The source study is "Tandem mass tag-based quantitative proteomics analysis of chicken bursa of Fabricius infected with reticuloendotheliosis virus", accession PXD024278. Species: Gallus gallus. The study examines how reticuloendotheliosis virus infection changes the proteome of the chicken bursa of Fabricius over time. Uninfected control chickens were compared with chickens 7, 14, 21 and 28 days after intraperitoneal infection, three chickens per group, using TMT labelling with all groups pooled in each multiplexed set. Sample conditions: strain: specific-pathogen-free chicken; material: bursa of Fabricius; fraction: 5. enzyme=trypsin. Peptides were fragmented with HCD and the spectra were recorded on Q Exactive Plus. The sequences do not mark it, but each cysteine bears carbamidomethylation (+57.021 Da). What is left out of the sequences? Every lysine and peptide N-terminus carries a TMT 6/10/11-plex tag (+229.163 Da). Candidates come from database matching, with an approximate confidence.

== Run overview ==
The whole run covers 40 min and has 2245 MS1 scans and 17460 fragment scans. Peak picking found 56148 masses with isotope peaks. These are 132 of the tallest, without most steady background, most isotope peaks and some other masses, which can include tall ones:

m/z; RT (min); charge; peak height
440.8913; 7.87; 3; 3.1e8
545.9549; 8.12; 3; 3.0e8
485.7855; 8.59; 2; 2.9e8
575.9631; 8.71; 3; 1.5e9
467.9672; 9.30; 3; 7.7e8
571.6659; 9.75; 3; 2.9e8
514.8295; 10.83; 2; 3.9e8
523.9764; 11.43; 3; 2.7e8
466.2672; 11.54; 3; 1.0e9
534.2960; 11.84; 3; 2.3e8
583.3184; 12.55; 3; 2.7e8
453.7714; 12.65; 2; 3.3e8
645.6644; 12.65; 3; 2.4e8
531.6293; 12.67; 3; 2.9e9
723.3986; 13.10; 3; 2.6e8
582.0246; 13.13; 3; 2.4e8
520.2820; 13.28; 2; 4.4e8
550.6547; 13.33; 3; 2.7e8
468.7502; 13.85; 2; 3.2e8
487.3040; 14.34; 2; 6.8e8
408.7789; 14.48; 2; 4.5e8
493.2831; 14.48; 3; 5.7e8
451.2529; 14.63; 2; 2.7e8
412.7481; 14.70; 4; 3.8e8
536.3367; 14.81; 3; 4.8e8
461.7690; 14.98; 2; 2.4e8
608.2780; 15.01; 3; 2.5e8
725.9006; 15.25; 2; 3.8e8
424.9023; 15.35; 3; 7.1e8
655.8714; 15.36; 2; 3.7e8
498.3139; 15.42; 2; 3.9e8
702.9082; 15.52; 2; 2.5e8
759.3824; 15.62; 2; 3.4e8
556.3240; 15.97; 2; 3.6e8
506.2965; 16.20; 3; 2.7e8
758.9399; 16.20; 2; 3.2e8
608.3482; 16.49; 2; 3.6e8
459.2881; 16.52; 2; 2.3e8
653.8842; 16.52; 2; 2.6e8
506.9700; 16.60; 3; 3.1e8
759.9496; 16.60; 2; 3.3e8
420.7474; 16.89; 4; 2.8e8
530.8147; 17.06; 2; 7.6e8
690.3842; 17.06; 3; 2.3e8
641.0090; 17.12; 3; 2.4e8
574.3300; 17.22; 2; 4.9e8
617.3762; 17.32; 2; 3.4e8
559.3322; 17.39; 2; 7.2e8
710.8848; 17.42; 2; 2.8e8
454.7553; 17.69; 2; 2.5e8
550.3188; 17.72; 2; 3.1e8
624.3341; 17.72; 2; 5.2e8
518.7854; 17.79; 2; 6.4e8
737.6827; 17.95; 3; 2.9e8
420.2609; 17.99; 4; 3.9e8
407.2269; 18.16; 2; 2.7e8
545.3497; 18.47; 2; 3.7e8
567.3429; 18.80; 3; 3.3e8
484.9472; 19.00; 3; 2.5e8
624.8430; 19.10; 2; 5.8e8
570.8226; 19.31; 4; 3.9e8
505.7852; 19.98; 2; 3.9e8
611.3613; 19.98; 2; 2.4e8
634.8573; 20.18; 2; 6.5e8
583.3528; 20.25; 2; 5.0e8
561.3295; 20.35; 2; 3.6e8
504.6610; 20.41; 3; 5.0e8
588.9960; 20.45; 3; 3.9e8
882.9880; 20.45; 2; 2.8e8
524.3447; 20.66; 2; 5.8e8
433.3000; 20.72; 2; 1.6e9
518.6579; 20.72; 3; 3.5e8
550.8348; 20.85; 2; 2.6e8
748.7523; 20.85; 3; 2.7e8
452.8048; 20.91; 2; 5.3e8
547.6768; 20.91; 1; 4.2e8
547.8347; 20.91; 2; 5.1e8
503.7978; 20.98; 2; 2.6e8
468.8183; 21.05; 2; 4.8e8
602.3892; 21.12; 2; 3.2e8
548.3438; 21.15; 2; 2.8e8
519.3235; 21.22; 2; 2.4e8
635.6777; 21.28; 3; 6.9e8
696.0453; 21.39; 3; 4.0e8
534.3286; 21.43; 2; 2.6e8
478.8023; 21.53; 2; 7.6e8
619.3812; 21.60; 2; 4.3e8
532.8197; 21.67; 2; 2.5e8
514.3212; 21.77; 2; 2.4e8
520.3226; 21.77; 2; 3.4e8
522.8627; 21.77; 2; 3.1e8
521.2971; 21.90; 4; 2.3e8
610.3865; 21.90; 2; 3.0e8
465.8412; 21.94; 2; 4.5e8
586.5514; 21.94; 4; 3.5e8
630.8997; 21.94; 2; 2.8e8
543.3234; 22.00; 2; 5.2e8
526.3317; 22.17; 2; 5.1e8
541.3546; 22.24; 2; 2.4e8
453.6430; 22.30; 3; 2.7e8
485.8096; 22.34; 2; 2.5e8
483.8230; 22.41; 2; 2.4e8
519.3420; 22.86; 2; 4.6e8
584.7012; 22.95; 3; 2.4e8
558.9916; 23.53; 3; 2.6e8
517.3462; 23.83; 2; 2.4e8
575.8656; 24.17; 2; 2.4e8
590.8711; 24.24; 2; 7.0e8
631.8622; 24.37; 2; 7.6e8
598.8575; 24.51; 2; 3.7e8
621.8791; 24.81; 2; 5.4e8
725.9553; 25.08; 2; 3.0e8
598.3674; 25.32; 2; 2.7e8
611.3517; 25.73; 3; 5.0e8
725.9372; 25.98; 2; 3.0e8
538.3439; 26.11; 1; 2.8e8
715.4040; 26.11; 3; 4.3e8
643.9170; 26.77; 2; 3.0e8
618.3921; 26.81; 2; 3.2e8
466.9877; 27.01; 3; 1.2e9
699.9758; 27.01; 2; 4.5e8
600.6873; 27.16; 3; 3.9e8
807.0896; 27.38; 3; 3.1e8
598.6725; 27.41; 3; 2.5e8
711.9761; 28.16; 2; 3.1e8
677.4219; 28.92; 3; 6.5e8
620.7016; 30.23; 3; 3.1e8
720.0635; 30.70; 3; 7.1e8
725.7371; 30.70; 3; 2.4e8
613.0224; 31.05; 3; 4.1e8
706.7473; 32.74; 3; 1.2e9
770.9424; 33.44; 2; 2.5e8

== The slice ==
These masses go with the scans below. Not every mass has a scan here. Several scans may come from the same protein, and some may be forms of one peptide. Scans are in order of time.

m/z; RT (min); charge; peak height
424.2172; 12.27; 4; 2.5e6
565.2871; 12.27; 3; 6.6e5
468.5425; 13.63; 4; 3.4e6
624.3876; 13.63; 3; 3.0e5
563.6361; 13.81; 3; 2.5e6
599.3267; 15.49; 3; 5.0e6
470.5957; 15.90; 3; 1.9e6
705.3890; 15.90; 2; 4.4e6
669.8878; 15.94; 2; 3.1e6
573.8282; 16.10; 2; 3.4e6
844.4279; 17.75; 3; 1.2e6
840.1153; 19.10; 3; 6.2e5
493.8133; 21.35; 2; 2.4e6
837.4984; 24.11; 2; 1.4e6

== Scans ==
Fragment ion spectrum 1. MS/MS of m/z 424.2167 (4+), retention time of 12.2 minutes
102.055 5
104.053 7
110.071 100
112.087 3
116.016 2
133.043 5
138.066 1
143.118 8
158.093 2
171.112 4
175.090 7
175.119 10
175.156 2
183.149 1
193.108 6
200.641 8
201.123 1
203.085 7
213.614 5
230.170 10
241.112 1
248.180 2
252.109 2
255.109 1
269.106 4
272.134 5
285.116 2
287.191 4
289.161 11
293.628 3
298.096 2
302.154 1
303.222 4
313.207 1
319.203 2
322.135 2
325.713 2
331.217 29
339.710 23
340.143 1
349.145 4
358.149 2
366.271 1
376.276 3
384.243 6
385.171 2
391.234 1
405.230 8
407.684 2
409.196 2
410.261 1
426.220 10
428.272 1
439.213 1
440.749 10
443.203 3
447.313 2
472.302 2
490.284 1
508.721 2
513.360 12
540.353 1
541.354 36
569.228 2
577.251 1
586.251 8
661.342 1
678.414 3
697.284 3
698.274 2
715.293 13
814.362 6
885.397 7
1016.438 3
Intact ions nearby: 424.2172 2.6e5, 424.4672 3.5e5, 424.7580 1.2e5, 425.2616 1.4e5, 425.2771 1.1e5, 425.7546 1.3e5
Match: TPLHMAVECHNR
Match confidence: 99%
Explained peaks:
110.071,H immonium
541.354,b3
331.217,b1
339.710,b4(2+)
715.293,y5
513.360,a3
289.161,y2
230.170,whole tag
175.119,y1
426.220,y3
440.749,b6(2+)
405.230,b5(2+)
586.251,y4
143.118,int AV-28
175.090,int MA-28
203.085,int MA
104.053,M immonium
885.397,y7
814.362,y6
133.043,C(cam) immonium
272.134,y2-17
102.055,E immonium
213.614,y3(2+)
269.106,int HM
303.222,a1
349.145,y5-18(2+)
171.112,int AV
1016.438,y8
443.203,y7(2+)
293.628,y4(2+)
678.414,b4
697.284,y5-18
112.087,R-17 immonium
407.684,y6(2+)
358.149,y5(2+)
285.116,y4-17(2+)
385.171,y9(3+)
252.109,int HN
298.096,int CH
569.228,y4-17
508.721,y8(2+)
409.196,y3-17
158.093,y1-17
698.274,y5-17
340.143,int HMA
439.213,int HMAV
302.154,int MAV
490.284,b7(2+)
241.112,int HM-28
410.261,b2-18
428.272,b2
577.251,y9(2+)

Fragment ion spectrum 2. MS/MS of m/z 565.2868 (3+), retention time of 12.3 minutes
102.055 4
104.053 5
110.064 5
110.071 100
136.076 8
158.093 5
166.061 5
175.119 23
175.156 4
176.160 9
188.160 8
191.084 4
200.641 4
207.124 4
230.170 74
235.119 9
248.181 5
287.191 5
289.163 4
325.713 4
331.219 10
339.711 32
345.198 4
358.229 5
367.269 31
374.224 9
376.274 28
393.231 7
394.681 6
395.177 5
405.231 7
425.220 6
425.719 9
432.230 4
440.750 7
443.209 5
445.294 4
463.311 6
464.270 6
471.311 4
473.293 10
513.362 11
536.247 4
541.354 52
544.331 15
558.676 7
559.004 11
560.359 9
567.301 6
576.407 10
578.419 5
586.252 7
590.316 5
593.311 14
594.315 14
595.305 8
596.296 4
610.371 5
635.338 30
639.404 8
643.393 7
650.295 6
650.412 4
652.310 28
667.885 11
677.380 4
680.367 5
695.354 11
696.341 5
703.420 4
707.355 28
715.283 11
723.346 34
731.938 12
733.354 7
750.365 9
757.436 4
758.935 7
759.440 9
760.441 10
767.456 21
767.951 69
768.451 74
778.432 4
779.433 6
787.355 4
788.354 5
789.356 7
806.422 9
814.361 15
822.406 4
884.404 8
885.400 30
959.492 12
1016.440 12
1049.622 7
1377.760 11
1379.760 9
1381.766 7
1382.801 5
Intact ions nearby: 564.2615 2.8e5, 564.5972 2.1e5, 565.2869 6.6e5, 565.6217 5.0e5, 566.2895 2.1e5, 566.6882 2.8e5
Same neutral mass as scan 1, in a different charge state and at about the same time. Recurring here: scan 1's b6(2+), y1, y2, y4, y6, y7, y7(2+) and y8.
Match: TPLHMAVECHNR
Match confidence: 99%
Explained peaks:
110.071,H immonium
230.170,whole tag
541.354,b3
339.711,b4(2+)
885.400,y7
175.119,y1
814.361,y6
1016.440,y8
513.362,a3
331.219,b1
440.750,b6(2+)
586.252,y4
405.231,b5(2+)
104.053,M immonium
158.093,y1-17
443.209,y7(2+)
102.055,E immonium
289.163,y2

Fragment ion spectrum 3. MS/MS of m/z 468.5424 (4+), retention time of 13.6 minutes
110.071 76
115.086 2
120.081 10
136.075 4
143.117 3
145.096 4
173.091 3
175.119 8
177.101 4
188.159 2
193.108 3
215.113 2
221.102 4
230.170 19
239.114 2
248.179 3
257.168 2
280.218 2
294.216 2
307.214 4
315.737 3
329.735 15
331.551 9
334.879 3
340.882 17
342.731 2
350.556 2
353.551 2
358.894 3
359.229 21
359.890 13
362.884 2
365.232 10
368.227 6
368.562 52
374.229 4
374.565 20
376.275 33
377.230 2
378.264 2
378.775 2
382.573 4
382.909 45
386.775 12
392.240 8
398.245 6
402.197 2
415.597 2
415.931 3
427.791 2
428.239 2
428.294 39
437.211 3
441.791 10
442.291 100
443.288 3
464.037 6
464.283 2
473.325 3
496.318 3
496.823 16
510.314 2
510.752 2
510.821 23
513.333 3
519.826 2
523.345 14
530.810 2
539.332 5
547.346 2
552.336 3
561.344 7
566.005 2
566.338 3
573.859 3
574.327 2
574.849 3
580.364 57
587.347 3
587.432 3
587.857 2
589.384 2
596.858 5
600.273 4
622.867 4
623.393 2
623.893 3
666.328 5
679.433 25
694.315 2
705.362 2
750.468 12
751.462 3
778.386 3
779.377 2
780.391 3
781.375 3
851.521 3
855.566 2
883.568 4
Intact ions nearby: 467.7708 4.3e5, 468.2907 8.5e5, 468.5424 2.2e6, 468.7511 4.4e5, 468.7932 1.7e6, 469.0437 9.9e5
Match: KAPQHTAVGFK
Match confidence: 99%
Explained peaks:
442.291,b4(2+)
110.071,H immonium
580.364,y3
376.275,y1
679.433,y4
510.821,b5(2+)
374.565,b6(3+)
230.170,whole tag
340.882,b5(3+)
329.735,b2(2+)
523.345,y2
750.468,y5
120.081,F immonium
561.344,b6(2+)
464.037,p-18(4+)
398.245,b7(3+)
596.858,b7(2+)
221.102,int HT-18
145.096,int TA-28
883.568,b4
173.091,int TA
851.521,y6
552.336,b6-18(2+)
587.432,b1
378.264,b3(2+)
294.216,b1(2+)
587.857,b7-18(2+)
464.283,p-17(4+)
239.114,int HT

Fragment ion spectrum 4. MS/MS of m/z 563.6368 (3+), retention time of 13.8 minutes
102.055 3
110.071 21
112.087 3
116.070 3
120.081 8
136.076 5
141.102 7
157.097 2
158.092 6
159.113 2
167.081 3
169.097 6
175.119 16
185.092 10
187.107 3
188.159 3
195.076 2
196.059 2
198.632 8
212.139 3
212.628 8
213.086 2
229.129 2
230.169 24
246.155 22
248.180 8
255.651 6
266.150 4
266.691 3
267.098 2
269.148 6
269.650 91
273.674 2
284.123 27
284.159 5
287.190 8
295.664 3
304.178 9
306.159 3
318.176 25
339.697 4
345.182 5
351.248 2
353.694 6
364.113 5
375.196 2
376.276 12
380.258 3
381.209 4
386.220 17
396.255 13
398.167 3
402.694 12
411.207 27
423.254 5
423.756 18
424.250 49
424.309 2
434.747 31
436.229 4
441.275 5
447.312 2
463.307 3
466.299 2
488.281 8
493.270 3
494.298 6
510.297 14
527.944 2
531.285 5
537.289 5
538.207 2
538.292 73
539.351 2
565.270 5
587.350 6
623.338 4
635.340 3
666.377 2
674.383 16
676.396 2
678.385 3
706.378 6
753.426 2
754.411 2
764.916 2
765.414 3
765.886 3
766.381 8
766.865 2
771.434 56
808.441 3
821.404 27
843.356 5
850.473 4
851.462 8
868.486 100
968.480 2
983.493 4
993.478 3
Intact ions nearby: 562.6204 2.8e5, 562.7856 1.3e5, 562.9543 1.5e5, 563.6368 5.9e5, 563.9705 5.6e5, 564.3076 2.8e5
Match: GHNPADPPSVIEAR
Match confidence: 99%
Explained peaks:
868.486,y8
269.650,b3(2+)
538.292,b3
771.434,y7
424.250,b2
434.747,y8(2+)
411.207,b6(2+)
821.404,b6
284.123,int PAD
318.176,b4(2+)
230.169,whole tag
246.155,y2
110.071,H immonium
386.220,y7(2+)
674.383,y6
175.119,y1
510.297,a3
396.255,a2
402.694,b6-17(2+)
185.092,int PS
488.281,y4
212.628,b2(2+)
851.462,y8-17
287.190,b1
141.102,int PA-28
587.350,y5
494.298,int PPSVI
158.092,y1-17
353.694,b5(2+)
706.378,b5
169.097,int PA
345.182,b5-17(2+)
284.159,int PSV
623.338,int PPSVIE
266.150,int PSV-18
850.473,y8-18
381.209,int PPSV
678.385,a5
398.167,int NPAD
635.340,b4
102.055,E immonium
112.087,R-17 immonium
187.107,int SV
167.081,int PS-18
753.426,y7-18
229.129,y2-17
159.113,int SV-28
375.196,y3
754.411,y7-17
213.086,int DP
157.097,int PS-28

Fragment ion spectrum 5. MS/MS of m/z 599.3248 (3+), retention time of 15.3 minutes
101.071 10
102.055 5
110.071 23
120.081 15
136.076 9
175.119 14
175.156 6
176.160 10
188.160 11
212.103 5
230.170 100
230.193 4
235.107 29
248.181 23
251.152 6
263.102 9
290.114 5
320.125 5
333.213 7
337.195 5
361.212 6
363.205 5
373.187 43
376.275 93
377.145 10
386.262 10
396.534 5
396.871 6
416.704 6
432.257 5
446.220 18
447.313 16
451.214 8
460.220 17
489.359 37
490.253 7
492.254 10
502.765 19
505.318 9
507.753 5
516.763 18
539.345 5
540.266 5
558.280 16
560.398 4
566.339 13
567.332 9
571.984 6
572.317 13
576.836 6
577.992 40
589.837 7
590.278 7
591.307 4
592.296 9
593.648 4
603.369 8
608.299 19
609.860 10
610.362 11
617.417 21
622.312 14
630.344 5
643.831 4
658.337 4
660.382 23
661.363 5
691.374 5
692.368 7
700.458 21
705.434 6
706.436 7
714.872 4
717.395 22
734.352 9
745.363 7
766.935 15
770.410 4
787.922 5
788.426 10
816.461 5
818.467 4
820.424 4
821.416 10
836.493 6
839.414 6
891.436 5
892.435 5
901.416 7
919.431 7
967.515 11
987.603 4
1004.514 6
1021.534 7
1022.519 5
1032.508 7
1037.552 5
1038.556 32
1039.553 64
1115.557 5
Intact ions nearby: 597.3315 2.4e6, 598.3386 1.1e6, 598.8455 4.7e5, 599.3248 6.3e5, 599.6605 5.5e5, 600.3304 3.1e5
Match: RDEDSSLM[Oxidation]QLK
Match confidence: 99%
Explained peaks:
230.170,whole tag
376.275,y1
373.187,b4(2+)
577.992,p-64(3+)
489.359,y2
617.417,y3
700.458,y4-64
516.763,b7(2+)
460.220,b6(2+)
101.071,Q immonium
451.214,b6-18(2+)
590.278,b8(2+)
901.416,b6-18
745.363,b4
1032.508,b7
919.431,b6
251.152,b2(2+)
1004.514,a7
416.704,b5(2+)
102.055,E immonium
507.753,b7-18(2+)
1115.557,b8-64
892.435,a6 isotope
891.436,a6
630.344,b3
987.603,y7-64
593.648,p-17(3+)

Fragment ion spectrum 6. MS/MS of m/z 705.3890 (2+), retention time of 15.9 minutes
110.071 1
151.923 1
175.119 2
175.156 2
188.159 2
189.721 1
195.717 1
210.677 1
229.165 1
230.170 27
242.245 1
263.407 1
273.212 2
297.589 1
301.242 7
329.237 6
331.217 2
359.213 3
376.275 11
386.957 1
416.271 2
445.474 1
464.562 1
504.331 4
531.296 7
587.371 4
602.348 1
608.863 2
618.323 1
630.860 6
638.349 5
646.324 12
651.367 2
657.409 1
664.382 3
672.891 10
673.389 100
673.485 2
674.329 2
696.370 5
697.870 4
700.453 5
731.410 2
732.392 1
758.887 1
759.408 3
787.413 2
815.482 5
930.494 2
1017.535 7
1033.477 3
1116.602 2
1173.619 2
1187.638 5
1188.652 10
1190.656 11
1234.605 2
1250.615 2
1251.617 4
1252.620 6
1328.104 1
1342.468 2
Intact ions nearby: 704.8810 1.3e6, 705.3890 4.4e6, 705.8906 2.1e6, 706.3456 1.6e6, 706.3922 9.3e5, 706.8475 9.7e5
Match: VSDDLM[Oxidation]QK
Match confidence: 99%
Explained peaks:
673.389,p-64(2+)
230.170,whole tag
646.324,b4
376.275,y1
1017.535,y7-64
301.242,a1
531.296,b3
329.237,b1
815.482,y5-64
700.453,y4-64
504.331,y2
587.371,y3-64
759.408,b5
731.410,a5
416.271,b2
651.367,y3

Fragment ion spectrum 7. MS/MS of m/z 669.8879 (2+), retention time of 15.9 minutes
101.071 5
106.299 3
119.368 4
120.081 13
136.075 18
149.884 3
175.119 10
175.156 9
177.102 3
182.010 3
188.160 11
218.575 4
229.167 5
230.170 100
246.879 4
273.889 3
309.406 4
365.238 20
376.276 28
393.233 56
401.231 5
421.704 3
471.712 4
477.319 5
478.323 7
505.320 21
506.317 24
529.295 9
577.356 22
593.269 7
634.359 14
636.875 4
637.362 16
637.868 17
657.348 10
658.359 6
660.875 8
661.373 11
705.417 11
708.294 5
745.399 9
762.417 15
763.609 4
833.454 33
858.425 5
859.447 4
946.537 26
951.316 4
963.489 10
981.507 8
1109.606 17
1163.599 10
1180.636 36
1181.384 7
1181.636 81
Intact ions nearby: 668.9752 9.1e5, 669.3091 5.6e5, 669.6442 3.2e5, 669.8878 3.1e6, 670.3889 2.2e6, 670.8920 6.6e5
Match: YLAQEEK
Match confidence: 99%
Explained peaks:
230.170,whole tag
393.233,b1
833.454,y5
376.276,y1
946.537,y6
506.317,b2
577.356,b3
505.320,y2
365.238,a1
136.075,Y immonium
762.417,y4
634.359,y3
661.373,p-17(2+)
705.417,b4
963.489,b6
745.399,y4-17
660.875,p-18(2+)
478.323,a2
101.071,Q immonium

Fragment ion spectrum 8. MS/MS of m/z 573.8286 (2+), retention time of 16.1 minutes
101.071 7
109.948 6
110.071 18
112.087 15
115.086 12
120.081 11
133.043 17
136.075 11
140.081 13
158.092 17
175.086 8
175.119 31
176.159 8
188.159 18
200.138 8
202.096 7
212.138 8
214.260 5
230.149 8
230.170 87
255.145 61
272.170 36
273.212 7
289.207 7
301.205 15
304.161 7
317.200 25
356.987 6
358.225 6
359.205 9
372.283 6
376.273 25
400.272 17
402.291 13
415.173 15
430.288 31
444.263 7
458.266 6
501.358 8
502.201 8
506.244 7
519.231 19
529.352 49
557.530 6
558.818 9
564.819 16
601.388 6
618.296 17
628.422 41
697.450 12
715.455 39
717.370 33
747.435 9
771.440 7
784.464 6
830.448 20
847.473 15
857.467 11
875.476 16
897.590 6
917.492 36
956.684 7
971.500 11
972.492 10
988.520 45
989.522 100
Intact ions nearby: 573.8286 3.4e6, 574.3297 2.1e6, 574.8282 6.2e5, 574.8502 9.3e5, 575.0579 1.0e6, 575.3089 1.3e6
Match: SLVVSCPR
Match confidence: 99%
Explained peaks:
230.170,whole tag
255.145,y2-17
529.352,b3
628.422,b4
715.455,b5
272.170,y2
717.370,y6
430.288,b2
175.119,y1
317.200,b1
830.448,y7
519.231,y4
133.043,C(cam) immonium
618.296,y5
158.092,y1-17
564.819,p-18(2+)
875.476,b6
415.173,y3-17
112.087,R-17 immonium
402.291,a2
697.450,b5-18
857.467,b6-18
502.201,y4-17
501.358,a3
289.207,a1

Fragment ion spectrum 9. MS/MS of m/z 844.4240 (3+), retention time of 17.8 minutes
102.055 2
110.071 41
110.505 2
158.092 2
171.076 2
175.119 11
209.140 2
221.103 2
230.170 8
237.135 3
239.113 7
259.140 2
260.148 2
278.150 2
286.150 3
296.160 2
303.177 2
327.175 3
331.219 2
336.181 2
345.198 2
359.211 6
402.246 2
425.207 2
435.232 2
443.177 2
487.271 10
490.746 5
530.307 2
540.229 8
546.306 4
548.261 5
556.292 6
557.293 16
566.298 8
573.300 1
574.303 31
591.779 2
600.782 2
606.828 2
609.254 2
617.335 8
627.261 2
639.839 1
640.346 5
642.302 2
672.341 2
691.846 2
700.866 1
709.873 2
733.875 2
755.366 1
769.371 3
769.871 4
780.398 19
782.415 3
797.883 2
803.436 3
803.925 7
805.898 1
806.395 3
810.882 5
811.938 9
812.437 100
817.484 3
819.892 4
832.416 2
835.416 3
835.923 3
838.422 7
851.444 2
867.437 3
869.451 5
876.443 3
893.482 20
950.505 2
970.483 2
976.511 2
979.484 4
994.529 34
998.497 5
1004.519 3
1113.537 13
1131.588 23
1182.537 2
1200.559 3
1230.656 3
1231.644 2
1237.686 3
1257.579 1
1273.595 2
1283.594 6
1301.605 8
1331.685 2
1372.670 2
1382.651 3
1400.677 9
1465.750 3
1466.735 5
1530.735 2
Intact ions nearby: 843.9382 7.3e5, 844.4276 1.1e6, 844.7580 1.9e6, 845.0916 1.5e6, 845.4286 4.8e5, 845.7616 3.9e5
Match: EQSPPTEDSTVHTIYSQVQR
Match confidence: 99%
Explained peaks:
110.071,H immonium
994.529,y8
574.303,b3
1131.588,y9
893.482,y7
780.398,y6
557.293,y9-18(2+)
175.119,y1
487.271,b2
1400.677,b11
540.229,int PPTED
566.298,y9(2+)
1301.605,b10
617.335,y5
230.170,whole tag
838.422,p-18(3+)
239.113,int HT
1283.594,b10-18
359.211,b1
556.292,b3-18
869.451,b6
998.497,b7
810.882,b13-18(2+)
546.306,a3
769.871,b12(2+) isotope
819.892,b13(2+)
979.484,y17(2+)
1230.656,y10
237.135,int VH
769.371,b12(2+)
1382.651,b11-18
867.437,b14-18(2+)
1200.559,b9
286.150,y2-17
876.443,b14(2+)
970.483,y17-18(2+)
303.177,y2
1372.670,a11
627.261,int PPTEDS
530.307,y4
221.103,int HT-18
1182.537,b9-18
402.246,y3
278.150,int PPT-18
976.511,y8-18
851.444,b6-18
331.219,a1
443.177,int PTED
606.828,y10-18(2+)
158.092,y1-17
102.055,E immonium
209.140,int VH-28
709.873,y12(2+)
296.160,int PPT
700.866,y12-18(2+)

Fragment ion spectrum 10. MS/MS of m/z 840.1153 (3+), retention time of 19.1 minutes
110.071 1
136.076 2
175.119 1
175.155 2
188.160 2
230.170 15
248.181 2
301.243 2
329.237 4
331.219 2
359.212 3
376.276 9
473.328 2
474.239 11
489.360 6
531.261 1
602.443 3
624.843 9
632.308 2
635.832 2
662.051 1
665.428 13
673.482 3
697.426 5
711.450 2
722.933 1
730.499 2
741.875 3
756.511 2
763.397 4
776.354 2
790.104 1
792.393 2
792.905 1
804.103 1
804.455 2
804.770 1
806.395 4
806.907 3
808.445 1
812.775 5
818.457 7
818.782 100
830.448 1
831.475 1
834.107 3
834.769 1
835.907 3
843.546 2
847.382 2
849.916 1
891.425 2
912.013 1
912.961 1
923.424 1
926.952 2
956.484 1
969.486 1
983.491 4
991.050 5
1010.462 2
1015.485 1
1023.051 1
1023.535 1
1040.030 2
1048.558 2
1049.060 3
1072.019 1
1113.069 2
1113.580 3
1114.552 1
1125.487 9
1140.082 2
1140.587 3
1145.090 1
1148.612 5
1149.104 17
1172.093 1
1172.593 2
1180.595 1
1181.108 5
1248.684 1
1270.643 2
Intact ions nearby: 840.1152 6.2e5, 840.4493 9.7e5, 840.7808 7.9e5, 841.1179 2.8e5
Match: EDGTGSAYDKESM[Oxidation]AIIK
Match confidence: 99%
Explained peaks:
818.782,p-64(3+)
230.170,whole tag
665.428,y8-64(2+)
474.239,b2
376.276,y1
1125.487,b9
489.360,y2
991.050,y15-64(2+)
697.426,y8(2+)
806.395,b11(2+)
673.482,y4
834.107,p-18(3+)
359.212,b1
741.875,b10(2+)
602.443,y3
136.076,Y immonium
843.546,y6-64
331.219,a1
776.354,b6
632.308,b4
756.511,y5-64
1010.462,b8
849.916,b12(2+)
1015.485,b15(2+)
531.261,b3
923.424,b13(2+)
1023.051,y15(2+)

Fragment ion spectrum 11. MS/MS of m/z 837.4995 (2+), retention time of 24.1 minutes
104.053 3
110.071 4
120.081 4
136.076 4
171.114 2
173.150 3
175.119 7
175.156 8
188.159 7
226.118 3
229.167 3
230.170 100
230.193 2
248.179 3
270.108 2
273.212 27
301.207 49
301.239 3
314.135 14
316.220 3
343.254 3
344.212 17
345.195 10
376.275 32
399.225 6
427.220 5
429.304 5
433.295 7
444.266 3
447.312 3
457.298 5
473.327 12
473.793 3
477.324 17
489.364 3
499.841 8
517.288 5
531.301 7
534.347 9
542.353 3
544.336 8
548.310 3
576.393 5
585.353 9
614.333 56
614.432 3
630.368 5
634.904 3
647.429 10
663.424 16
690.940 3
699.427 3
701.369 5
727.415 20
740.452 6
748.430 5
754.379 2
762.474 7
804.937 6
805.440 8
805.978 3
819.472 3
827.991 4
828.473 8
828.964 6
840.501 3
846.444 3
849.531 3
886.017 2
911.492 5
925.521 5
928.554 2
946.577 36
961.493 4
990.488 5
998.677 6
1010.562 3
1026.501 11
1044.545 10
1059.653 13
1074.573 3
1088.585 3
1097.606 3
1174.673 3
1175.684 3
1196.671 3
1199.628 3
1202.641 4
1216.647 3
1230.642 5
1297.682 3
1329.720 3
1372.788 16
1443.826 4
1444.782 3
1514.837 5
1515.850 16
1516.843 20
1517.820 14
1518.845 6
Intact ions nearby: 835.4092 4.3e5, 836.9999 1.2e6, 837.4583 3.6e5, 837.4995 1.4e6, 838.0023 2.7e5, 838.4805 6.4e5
Match: APTDLPSVSVTK at M+1
Match confidence: 99%
Explained peaks:
230.170,whole tag
614.333,b4
301.207,b1
946.577,y7
376.275,y1
273.212,a1
727.415,b5
477.324,y2
1372.788,y11
663.424,y4
314.135,int PTD
1059.653,y8
828.473,p-17(2+)
911.492,b7
576.393,y3
427.220,int PTDL
827.991,p-18(2+)
849.531,y6
1097.606,b9
1196.671,b10
1175.684,y9 isotope
473.793,y7(2+)
1174.673,y9
1010.562,b8
699.427,a5
928.554,y7-18

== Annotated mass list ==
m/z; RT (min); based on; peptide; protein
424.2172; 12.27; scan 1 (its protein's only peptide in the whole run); TPLHMAVECHNR; NFKBIE (rests on one peptide)
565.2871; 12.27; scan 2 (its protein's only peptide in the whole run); TPLHMAVECHNR; NFKBIE (rests on one peptide)
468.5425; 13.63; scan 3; KAPQHTAVGFK; PSMD3
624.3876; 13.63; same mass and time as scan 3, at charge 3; KAPQHTAVGFK; PSMD3
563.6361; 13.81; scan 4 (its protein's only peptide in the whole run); GHNPADPPSVIEAR; DPP7 (rests on one peptide)
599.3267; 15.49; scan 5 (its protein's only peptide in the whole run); RDEDSSLM[Oxidation]QLK; RC3H1 (rests on one peptide)
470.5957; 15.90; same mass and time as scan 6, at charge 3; VSDDLM[Oxidation]QK; PSMD3
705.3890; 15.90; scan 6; VSDDLM[Oxidation]QK; PSMD3
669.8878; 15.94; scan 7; YLAQEEK; GVINP1
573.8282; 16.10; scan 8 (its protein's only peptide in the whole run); SLVVSCPR; NBN (rests on one peptide)
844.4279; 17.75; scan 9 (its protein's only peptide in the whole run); EQSPPTEDSTVHTIYSQVQR; CD150 (K4LB56) (rests on one peptide)
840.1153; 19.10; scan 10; EDGTGSAYDKESM[Oxidation]AIIK; RRAGC
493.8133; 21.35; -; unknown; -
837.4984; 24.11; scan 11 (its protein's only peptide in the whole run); APTDLPSVSVTK at M+1; RC3H1 (rests on one peptide)

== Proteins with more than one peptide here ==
- Scans 3 and 6: 2 peptides of 26S proteasome non-ATPase regulatory subunit 3 (PSMD3, A0A8V0ZTT4). These scans cover residues 172-179 and 300-310 of its 606 residues.
- Scans 5 and 11: 2 peptides of RING-type E3 ubiquitin transferase (RC3H1, A0A8V0Y958). These scans cover residues 260-270 and 562-573 of its 1122 residues.